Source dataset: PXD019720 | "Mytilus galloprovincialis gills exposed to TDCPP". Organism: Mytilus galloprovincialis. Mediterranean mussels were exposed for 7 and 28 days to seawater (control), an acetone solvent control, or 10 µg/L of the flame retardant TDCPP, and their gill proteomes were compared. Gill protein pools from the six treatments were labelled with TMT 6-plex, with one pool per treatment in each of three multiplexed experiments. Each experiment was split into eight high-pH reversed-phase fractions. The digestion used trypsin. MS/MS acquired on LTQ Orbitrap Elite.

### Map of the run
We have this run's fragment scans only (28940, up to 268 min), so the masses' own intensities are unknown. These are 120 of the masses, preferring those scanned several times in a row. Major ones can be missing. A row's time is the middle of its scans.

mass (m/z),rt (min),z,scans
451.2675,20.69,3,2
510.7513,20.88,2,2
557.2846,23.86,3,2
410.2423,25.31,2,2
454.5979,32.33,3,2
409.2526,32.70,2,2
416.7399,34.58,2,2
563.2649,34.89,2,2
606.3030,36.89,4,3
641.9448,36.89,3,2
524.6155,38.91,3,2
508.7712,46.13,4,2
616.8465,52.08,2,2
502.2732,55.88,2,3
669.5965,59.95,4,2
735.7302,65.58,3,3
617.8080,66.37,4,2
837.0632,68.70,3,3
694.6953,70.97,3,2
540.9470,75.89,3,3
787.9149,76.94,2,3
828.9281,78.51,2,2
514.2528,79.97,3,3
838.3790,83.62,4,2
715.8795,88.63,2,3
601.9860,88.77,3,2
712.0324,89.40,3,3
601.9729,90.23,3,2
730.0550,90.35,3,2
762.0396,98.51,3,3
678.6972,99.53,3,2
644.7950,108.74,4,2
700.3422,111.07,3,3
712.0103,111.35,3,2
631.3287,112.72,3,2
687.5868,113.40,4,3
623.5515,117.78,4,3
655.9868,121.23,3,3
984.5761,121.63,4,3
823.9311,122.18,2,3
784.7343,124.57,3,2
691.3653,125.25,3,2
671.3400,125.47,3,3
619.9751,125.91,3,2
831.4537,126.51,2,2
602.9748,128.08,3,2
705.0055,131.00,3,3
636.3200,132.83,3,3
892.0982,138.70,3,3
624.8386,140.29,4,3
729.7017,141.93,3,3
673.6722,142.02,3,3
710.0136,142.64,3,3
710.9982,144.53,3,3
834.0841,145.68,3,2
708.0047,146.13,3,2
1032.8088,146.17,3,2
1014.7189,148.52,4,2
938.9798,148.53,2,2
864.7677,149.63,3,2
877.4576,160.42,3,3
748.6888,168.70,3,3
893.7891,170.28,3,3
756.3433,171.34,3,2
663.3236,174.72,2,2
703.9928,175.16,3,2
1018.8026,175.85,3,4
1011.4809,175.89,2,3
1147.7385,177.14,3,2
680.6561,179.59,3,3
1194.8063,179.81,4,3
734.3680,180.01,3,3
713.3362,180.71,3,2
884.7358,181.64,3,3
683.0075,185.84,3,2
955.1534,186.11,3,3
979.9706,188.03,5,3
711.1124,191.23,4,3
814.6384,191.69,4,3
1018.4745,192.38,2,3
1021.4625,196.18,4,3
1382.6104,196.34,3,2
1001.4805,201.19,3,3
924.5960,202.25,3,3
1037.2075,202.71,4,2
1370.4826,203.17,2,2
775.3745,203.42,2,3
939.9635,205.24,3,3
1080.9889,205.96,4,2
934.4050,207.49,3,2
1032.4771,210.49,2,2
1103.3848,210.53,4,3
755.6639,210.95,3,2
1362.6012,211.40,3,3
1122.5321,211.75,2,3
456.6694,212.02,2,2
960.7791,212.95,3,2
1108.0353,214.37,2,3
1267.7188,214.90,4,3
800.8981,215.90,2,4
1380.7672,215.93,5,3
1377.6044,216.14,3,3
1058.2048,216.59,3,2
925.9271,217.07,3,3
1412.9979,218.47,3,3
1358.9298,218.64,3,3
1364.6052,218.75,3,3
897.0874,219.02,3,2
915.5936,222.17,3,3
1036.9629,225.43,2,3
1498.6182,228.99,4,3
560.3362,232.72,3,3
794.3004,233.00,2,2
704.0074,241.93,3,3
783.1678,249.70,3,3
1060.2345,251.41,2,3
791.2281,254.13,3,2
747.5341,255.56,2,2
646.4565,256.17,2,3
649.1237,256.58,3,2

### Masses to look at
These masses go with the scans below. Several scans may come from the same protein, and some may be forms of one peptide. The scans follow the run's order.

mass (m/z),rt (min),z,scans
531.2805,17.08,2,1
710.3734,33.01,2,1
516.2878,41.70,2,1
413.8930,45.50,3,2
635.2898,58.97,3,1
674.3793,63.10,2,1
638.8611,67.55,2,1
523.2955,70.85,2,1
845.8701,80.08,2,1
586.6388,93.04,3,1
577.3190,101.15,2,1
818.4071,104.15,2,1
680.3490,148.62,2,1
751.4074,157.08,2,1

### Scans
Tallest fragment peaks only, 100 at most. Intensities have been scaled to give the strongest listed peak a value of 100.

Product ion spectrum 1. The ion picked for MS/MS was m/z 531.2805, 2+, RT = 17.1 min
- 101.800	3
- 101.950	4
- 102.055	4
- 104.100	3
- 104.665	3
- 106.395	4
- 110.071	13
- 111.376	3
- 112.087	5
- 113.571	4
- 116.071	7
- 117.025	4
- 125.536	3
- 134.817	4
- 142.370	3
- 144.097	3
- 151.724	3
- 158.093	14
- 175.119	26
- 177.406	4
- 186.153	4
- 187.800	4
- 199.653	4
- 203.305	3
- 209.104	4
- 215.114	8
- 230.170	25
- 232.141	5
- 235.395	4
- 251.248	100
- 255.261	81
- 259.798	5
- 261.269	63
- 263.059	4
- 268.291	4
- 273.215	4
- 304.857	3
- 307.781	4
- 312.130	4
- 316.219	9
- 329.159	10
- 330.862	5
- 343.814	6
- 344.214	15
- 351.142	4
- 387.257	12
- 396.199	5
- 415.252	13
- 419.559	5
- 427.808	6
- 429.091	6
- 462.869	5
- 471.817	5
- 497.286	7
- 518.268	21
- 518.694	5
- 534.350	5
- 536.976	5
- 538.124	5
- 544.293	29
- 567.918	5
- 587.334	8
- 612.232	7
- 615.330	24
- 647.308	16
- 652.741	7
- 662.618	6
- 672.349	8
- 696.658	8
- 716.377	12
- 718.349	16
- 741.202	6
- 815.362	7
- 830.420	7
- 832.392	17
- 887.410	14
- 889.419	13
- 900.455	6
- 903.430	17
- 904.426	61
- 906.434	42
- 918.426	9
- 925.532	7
Match: (+229.16)-NAEATNGR, almost certain, 99%
Annotated peaks:
imm E	102.055
imm R-NH3	112.087
y1-NH3	158.093
y1	175.119
y2-NH3	215.114
intact tag	230.170
y2	232.141
a1	316.219
y3-NH3	329.159
b1	344.214
a2	387.257
b2	415.252
y5	518.268
b3	544.293
a4	587.334
b4	615.330
y6	647.308
b5	716.377
y7	718.349
b6	830.420

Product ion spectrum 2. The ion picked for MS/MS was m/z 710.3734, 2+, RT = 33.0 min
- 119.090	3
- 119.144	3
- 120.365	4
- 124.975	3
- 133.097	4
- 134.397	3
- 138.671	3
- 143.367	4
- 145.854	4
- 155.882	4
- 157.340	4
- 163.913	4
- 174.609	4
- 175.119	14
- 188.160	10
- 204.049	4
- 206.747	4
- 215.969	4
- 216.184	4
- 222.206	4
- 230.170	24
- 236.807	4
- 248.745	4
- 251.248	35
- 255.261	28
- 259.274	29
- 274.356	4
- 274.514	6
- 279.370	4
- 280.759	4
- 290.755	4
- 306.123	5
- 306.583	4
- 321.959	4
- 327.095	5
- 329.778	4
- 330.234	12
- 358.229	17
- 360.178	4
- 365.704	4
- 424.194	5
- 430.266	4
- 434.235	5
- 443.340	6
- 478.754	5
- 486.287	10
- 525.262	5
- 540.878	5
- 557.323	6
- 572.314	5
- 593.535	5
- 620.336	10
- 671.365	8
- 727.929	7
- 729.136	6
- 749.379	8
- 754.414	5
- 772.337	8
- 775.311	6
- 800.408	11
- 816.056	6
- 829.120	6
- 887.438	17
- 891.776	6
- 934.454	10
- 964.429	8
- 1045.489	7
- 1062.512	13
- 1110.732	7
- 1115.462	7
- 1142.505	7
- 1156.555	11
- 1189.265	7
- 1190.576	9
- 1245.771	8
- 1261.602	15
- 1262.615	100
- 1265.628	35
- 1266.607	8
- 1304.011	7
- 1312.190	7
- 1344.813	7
Match: (+229.16)-QQANESVTSAR, almost certain, 99%
Annotated peaks:
y1	175.119
intact tag	230.170
a1	330.234
b1	358.229
y4	434.235
b2	486.287
b3	557.323
y6	620.336
b4	671.365
y7	749.379
b5	800.408
b6	887.438
y9	934.454
y10-NH3	1045.489
y10	1062.512

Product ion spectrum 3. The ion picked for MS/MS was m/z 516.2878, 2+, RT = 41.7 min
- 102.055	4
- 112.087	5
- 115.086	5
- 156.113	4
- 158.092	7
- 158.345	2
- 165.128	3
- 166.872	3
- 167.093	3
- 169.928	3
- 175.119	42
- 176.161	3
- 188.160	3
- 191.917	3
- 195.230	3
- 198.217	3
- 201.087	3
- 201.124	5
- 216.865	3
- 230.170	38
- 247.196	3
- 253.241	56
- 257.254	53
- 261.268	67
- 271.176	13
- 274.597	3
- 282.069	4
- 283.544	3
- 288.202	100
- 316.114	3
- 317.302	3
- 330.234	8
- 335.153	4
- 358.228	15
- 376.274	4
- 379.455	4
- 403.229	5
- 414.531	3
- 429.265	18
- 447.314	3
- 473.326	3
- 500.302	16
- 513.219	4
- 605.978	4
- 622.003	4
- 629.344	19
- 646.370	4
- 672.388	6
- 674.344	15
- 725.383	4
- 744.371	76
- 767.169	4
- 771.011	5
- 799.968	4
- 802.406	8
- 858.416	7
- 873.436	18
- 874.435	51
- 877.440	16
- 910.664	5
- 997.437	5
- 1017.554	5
Match: (+229.16)-QAAEDLR, almost certain, 99%
Annotated peaks:
imm E	102.055
imm R-NH3	112.087
y1-NH3	158.092
y1	175.119
AE internal	201.087
intact tag	230.170
y2-NH3	271.176
y2	288.202
AED internal	316.114
a1	330.234
b1	358.228
y3	403.229
b2	429.265
b3	500.302
b4	629.344
y6	674.344
b5	744.371

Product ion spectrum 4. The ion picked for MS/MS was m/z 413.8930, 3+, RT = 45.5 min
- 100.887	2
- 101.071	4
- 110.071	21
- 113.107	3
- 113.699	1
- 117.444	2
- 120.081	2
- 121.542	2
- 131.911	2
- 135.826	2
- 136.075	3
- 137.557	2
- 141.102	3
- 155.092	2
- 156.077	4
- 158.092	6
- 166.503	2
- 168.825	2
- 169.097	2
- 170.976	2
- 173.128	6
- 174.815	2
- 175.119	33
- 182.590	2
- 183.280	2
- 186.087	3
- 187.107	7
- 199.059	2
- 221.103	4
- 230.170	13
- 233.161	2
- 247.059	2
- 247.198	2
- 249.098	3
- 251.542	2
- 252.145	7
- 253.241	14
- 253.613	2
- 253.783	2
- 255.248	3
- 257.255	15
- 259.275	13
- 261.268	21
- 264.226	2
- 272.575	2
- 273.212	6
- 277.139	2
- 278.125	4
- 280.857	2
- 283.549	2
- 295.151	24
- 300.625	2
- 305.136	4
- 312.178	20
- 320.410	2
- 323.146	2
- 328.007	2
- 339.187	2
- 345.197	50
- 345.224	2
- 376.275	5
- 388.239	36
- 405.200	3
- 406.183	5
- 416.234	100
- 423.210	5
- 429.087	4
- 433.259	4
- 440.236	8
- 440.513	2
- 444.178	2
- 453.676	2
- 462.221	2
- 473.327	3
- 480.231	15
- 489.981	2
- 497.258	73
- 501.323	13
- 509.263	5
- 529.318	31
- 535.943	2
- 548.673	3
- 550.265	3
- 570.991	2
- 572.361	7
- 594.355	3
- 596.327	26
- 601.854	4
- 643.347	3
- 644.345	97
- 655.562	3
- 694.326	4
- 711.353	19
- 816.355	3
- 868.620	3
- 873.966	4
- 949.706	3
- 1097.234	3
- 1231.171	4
Match: (+229.16)-DAIDVGQHR, almost certain, 99%
Annotated peaks:
imm Q	101.071
imm H	110.071
y1-NH3	158.092
y1	175.119
GQ internal	186.087
intact tag	230.170
y2-NH3	295.151
y2	312.178
GQH internal	323.146
b1	345.197
a2	388.239
b2	416.234
y3-NH3	423.210
y3	440.236
y4-NH3	480.231
y4	497.258
a3	501.323
b3	529.318
y5	596.327
b4	644.345
y6-NH3	694.326
y6	711.353

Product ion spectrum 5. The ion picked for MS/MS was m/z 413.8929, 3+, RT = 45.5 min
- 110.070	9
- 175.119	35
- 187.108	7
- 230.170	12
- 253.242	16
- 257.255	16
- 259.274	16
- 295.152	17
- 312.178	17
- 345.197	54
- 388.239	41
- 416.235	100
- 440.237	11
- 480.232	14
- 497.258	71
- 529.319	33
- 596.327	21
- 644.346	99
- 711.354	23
Same precursor as scan 4 and at about the same time. The peaks in common include that scan's b3, b4, y1, y2, y3, y4, y5 and y6.
Match: (+229.16)-DAIDVGQHR, almost certain, 99%
Annotated peaks:
imm H	110.070
y1	175.119
intact tag	230.170
y2-NH3	295.152
y2	312.178
b1	345.197
a2	388.239
b2	416.235
y3	440.237
y4-NH3	480.232
y4	497.258
b3	529.319
y5	596.327
b4	644.346
y6	711.354

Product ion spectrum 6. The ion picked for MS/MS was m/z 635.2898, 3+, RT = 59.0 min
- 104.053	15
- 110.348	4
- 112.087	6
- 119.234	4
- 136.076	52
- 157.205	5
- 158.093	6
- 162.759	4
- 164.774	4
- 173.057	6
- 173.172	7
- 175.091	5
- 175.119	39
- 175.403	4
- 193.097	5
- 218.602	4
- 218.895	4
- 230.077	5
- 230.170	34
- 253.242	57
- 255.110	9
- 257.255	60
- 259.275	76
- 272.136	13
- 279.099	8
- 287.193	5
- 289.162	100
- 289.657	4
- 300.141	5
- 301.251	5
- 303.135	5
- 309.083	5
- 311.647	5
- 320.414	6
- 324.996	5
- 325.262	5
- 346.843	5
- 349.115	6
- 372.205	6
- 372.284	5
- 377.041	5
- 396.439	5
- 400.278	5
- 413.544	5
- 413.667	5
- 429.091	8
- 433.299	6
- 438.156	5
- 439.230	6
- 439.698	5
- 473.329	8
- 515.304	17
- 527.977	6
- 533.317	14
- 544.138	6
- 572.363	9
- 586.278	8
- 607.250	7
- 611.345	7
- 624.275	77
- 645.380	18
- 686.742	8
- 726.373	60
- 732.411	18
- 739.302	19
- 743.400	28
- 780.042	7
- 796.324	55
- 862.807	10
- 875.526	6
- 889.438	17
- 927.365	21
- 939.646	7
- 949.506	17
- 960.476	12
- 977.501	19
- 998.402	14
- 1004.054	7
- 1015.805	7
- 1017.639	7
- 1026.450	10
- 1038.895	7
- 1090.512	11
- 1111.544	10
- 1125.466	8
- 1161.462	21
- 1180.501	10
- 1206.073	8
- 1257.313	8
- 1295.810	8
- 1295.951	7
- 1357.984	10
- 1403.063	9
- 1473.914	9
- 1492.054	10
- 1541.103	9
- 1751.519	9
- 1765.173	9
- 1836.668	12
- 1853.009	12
Match: (+229.16)-GRGQDYAMGN(+0.98)GYDNR, almost certain, 99%
Annotated peaks:
imm M	104.053
imm R-NH3	112.087
imm Y	136.076
y1-NH3	158.093
GN(+0.98) internal	173.057
y1	175.119
DN internal	230.077
intact tag	230.170
y2-NH3	272.136
DY internal	279.099
b1	287.193
y2	289.162
b5²⁺	372.205
y5-NH3	607.250
b4-NH3	611.345
y5	624.275
b5-NH3	726.373
y6	739.302
b5	743.400
y7	796.324
b6-NH3	889.438
y8	927.365
a7	949.506
b7-NH3	960.476
b7	977.501
y9	998.402
y10	1161.462

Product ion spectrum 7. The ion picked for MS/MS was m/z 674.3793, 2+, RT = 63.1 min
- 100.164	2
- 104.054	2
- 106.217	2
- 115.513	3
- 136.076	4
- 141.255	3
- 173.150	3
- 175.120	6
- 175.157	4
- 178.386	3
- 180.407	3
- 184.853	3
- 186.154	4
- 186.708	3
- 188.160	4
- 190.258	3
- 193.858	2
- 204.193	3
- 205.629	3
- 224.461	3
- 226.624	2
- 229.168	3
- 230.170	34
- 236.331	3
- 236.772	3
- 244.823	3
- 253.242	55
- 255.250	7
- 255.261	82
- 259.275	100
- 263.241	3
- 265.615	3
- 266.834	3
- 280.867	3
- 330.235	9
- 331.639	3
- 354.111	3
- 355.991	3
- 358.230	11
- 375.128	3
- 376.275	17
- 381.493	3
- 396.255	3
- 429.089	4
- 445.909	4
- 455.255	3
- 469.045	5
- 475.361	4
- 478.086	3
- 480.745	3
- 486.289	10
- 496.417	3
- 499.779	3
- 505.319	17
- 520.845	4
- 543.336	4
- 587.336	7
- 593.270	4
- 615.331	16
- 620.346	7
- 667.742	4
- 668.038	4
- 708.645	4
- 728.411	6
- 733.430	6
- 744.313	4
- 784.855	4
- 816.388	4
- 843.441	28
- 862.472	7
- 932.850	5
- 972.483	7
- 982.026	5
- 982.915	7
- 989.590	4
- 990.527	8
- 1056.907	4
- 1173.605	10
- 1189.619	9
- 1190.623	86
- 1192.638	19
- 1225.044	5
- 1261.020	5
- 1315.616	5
Match: (+229.16)-QQELDEK(+229.16), almost certain, 99%
Annotated peaks:
intact tag	230.170
a1	330.235
b1	358.230
y1	376.275
b2	486.289
y2	505.319
a3	587.336
b3	615.331
y3	620.346
b4	728.411
y4	733.430
b5	843.441
y5	862.472
b6	972.483
y6	990.527

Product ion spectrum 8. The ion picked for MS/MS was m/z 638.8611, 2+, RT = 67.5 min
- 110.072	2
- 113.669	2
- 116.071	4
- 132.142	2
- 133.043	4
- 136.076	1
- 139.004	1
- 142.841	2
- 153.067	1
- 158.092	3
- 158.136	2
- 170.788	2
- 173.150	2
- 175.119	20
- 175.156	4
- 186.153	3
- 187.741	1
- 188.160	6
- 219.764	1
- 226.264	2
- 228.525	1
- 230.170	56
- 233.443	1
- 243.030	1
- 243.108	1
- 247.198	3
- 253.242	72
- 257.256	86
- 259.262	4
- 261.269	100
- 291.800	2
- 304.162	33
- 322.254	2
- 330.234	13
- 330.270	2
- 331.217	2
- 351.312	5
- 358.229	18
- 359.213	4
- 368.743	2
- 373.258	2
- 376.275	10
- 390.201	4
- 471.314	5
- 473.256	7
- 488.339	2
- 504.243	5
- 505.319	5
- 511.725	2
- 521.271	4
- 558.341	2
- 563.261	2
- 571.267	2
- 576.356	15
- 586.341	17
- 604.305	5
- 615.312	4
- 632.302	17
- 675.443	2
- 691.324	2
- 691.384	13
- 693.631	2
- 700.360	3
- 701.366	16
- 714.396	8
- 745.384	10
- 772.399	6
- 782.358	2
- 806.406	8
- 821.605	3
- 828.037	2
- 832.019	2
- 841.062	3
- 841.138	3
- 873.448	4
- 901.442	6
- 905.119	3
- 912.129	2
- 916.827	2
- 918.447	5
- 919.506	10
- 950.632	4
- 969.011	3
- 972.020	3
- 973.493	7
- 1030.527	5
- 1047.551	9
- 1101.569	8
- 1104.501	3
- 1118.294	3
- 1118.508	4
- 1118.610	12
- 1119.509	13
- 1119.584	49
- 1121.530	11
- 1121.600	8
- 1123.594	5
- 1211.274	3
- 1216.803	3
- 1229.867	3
Match: (+229.16)-QLDDAEK(+229.16), almost certain, 99%
Annotated peaks:
intact tag	230.170
a1	330.234
b1	358.229
y1	376.275
b2	471.314
y2	505.319
a3	558.341
y3	576.356
b3	586.341
y4	691.384
b4	701.366
b5	772.399
y5	806.406
a6	873.448
b6	901.442
Probable co-eluting peptide: (+229.16)-ENIQC(+57.02)IDR [z=2] - y1 175.119, b2 473.256, y4 563.261, y5 691.324, b4 714.396, y7 918.447

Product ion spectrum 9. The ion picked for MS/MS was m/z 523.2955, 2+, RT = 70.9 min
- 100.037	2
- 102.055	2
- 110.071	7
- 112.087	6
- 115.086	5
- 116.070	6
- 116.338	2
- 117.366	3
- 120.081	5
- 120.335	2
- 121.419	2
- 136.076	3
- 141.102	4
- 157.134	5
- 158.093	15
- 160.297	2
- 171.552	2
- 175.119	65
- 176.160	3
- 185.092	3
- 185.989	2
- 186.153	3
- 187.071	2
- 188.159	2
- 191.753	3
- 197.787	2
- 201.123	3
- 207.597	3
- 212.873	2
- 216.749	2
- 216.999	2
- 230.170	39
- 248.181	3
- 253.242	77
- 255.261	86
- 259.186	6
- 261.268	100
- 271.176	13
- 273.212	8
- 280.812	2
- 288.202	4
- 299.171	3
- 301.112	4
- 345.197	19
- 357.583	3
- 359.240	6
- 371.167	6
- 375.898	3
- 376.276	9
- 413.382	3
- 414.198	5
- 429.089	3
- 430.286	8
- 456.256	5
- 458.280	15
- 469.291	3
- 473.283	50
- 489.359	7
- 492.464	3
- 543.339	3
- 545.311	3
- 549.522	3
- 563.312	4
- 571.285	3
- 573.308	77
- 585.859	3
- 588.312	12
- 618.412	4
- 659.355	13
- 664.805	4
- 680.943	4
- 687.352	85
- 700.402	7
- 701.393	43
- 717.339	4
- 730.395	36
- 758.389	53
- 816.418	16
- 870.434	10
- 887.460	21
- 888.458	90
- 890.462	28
Match: (+229.16)-DIDNAIR, almost certain, 99%
Annotated peaks:
imm R-NH3	112.087
y1-NH3	158.093
y1	175.119
intact tag	230.170
y2-NH3	271.176
y2	288.202
NAI internal	299.171
DNA internal	301.112
b1	345.197
y3	359.240
IDNA internal	414.198
a2	430.286
y4-NH3	456.256
b2	458.280
y4	473.283
a3	545.311
y5-NH3	571.285
b3	573.308
y5	588.312
a4	659.355
b4	687.352
y6	701.393
a5	730.395
b5	758.389

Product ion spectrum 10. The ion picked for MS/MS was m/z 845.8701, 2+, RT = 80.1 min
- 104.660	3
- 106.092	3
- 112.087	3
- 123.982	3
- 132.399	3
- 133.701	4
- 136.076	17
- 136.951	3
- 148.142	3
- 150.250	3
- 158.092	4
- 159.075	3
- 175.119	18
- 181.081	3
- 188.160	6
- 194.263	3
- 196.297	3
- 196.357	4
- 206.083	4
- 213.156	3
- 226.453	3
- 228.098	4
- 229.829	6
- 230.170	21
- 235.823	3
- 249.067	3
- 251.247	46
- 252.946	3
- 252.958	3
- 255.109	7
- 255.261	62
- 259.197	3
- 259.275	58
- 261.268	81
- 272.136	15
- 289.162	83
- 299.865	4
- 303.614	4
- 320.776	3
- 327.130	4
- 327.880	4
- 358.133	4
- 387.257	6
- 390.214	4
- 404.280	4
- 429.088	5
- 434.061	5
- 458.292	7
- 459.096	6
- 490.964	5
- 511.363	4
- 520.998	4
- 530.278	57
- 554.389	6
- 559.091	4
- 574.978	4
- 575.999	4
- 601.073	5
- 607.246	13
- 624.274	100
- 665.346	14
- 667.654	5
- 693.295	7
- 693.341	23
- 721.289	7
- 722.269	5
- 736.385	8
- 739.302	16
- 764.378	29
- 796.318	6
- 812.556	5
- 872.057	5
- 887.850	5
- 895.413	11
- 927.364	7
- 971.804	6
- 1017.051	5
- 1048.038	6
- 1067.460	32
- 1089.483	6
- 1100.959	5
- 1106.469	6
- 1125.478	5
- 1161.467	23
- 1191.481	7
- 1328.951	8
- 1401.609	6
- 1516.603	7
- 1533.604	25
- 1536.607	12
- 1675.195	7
Against scan 6, the neutral mass is about 213.12 Da lighter. The peaks in common include scan 6's y1, y2, y5, y6, y7, y8 and y10. Moved by the same mass: that scan's b5 to 530.278 (b3 here), b7 to 764.378 (b5 here).
Match: (+229.16)-GQDYAMGN(+0.98)GYDNR, almost certain, 99%
Annotated peaks:
imm R-NH3	112.087
imm Y	136.076
y1-NH3	158.092
y1	175.119
intact tag	230.170
a1	259.197
y2-NH3	272.136
y2	289.162
a2	387.257
b3	530.278
y5-NH3	607.246
y5	624.274
a4	665.346
b4	693.341
y6-H2O	721.289
y6-NH3	722.269
a5	736.385
y6	739.302
b5	764.378
y7	796.318
b6	895.413
y8	927.364
b8	1067.460
b9-H2O	1106.469
y10	1161.467

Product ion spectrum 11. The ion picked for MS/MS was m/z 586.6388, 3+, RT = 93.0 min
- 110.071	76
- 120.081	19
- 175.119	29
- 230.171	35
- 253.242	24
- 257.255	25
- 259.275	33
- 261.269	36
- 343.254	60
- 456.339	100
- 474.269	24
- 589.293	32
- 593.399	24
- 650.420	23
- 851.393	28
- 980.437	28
Match: (+229.16)-IIHGQEFDDEAVR, almost certain, 99%
Annotated peaks:
imm H	110.071
imm F	120.081
y1	175.119
intact tag	230.171
b1	343.254
b2	456.339
y4	474.269
y5	589.293
b3	593.399
b4	650.420
y7	851.393
y8	980.437

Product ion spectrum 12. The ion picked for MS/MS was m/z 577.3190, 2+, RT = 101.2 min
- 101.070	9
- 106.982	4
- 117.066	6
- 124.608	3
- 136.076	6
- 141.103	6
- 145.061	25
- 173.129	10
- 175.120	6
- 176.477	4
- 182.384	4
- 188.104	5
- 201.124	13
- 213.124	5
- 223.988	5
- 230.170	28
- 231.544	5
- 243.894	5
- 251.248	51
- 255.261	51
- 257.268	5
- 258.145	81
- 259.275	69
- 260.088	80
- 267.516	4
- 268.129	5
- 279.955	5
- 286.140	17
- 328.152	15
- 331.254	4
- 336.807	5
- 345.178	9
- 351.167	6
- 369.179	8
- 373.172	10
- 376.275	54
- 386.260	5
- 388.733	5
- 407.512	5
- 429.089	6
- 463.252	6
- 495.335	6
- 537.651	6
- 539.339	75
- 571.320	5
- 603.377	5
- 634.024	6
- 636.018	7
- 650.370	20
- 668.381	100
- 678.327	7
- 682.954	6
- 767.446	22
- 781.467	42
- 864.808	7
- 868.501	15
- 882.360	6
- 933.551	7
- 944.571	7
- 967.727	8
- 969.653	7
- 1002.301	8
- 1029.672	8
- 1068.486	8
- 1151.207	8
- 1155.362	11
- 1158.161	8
Match: SGDLLEYK(+229.16), almost certain, 99%
Annotated peaks:
a2	117.066
imm Y	136.076
b2	145.061
intact tag	230.170
b3	260.088
GDL internal	286.140
a4	345.178
b4	373.172
y1	376.275
y2	539.339
y3-H2O	650.370
y3	668.381
y4	781.467

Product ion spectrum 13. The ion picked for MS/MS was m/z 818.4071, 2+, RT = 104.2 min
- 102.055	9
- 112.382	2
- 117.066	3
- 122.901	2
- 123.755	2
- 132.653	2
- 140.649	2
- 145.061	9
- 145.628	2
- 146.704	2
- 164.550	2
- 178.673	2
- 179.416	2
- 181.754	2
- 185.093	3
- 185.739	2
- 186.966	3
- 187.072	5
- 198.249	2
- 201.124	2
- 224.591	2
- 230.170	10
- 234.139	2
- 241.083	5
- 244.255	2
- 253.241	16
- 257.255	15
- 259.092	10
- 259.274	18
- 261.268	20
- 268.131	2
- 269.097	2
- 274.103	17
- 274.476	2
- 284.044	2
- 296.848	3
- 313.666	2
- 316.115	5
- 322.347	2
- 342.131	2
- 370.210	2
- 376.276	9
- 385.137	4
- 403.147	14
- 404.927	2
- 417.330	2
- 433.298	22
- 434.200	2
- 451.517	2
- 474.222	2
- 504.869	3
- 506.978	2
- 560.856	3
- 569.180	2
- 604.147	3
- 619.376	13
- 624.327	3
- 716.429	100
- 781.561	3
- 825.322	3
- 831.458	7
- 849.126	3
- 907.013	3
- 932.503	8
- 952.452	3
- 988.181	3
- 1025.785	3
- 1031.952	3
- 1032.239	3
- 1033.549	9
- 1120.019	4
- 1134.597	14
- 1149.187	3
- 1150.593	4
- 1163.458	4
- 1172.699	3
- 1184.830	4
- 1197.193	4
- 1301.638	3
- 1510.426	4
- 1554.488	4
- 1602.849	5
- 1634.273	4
Match: SGEEVTTTDPWGK(+229.16), almost certain, 99%
Annotated peaks:
imm E	102.055
a2	117.066
b2	145.061
GE internal	187.072
VT internal	201.124
intact tag	230.170
EE-H2O internal	241.083
EE internal	259.092
b3	274.103
GEE internal	316.115
y1	376.276
b4-H2O	385.137
b4	403.147
y2	433.298
y3	619.376
y4	716.429
y5	831.458
y6	932.503
y7	1033.549
y8	1134.597

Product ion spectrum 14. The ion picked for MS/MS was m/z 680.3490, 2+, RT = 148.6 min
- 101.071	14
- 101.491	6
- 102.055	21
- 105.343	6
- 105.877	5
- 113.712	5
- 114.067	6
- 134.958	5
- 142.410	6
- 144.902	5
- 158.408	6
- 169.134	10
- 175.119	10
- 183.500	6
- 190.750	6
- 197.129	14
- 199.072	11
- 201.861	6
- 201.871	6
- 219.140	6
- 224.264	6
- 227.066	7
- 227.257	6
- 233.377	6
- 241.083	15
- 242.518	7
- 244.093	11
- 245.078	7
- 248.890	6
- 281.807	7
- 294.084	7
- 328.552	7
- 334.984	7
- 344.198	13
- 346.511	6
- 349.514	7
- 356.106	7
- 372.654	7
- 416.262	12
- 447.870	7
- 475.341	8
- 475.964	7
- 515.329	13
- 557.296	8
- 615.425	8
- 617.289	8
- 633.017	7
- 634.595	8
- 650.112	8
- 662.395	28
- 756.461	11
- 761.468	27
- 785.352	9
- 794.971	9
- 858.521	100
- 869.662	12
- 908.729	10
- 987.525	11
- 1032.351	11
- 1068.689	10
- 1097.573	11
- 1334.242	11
Match: (+42.01)-SEDQPVFVQLR, almost certain, 99%
Annotated peaks:
imm Q	101.071
a1	102.055
y1	175.119
b2-H2O	241.083
PVF internal	344.198
b3-H2O	356.106
y3	416.262
y4	515.329
y5	662.395
y6	761.468
y7	858.521

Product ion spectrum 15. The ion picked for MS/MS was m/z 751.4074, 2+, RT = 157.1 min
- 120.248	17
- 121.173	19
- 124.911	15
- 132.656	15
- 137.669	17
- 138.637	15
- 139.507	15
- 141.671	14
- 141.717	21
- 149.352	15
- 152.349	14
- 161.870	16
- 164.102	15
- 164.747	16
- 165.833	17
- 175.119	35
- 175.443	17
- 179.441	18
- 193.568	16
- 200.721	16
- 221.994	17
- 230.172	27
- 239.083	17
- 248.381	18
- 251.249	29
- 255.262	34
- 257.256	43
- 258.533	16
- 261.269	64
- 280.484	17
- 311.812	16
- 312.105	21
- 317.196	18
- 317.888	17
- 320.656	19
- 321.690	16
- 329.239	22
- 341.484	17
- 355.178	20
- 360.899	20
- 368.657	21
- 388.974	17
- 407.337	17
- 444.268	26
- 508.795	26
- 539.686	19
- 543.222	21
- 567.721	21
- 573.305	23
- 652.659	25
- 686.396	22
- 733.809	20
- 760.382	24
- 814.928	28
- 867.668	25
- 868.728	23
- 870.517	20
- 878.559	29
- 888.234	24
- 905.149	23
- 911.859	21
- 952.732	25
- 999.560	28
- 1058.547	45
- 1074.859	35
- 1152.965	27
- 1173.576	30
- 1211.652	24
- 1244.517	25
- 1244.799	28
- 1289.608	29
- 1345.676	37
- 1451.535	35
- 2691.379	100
Match: (+229.16)-VDELLAEADAAR, almost certain, 99%
Annotated peaks:
y1	175.119
intact tag	230.172
y3	317.196
b1	329.239
b2	444.268
b3	573.305
b4	686.396
b6	870.517
b7	999.560
y10	1058.547
y11	1173.576

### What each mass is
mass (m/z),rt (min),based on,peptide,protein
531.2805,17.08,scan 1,(+229.16)-NAEATNGR,Uncharacterized protein (A0A8B6FCV1)
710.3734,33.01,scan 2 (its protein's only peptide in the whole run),(+229.16)-QQANESVTSAR,Uncharacterized protein (A0A8B6G7P5) (rests on one peptide)
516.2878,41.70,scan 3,(+229.16)-QAAEDLR,Talin (A0A8B6F0P5)
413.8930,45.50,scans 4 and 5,(+229.16)-DAIDVGQHR,PDZ domain-containing protein (A0A8B6H060)
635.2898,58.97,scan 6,(+229.16)-GRGQDYAMGN(+0.98)GYDNR,Uncharacterized protein (A0A8B6FCV1)
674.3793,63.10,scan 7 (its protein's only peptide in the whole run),(+229.16)-QQELDEK(+229.16),ATPase AAA-type core domain-containing protein (A0A8B6F3V5) (rests on one peptide)
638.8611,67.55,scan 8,(+229.16)-QLDDAEK(+229.16),"Laminin, gamma 1 (A0A8B6GPC6)"
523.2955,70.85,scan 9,(+229.16)-DIDNAIR,Talin (A0A8B6F0P5)
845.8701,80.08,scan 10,(+229.16)-GQDYAMGN(+0.98)GYDNR,Uncharacterized protein (A0A8B6FCV1)
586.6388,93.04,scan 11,(+229.16)-IIHGQEFDDEAVR,Guanine nucleotide-binding protein subunit alpha-12 (A0A8B6F720)
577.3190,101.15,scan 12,SGDLLEYK(+229.16),Talin (A0A8B6F0P5)
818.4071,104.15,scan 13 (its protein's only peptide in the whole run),SGEEVTTTDPWGK(+229.16),Uncharacterized protein (A0A8B6BK61) (rests on one peptide)
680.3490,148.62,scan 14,(+42.01)-SEDQPVFVQLR,PDZ domain-containing protein (A0A8B6H060)
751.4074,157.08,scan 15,(+229.16)-VDELLAEADAAR,"Laminin, gamma 1 (A0A8B6GPC6)"

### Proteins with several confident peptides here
- Scans 1, 6 and 10: 3 peptides of Uncharacterized protein (MGAL_10B057091, A0A8B6FCV1). These scans cover residues 52-59 and 258-272 of its 327 residues.
- Scans 3, 9 and 12: 3 peptides of Talin (MGAL_10B081162, A0A8B6F0P5). These scans cover residues 79-86, 906-912 and 1221-1227 of its 1510 residues.
- Scans 4, 5 and 14: 2 peptides of PDZ domain-containing protein (MGAL_10B078394, A0A8B6H060). These scans cover residues 2-12 and 90-98 of its 204 residues.
- Scans 8 and 15: 2 peptides of Laminin, gamma 1 (MGAL_10B079776, A0A8B6GPC6). These scans cover residues 1366-1377 and 1572-1578 of its 1643 residues.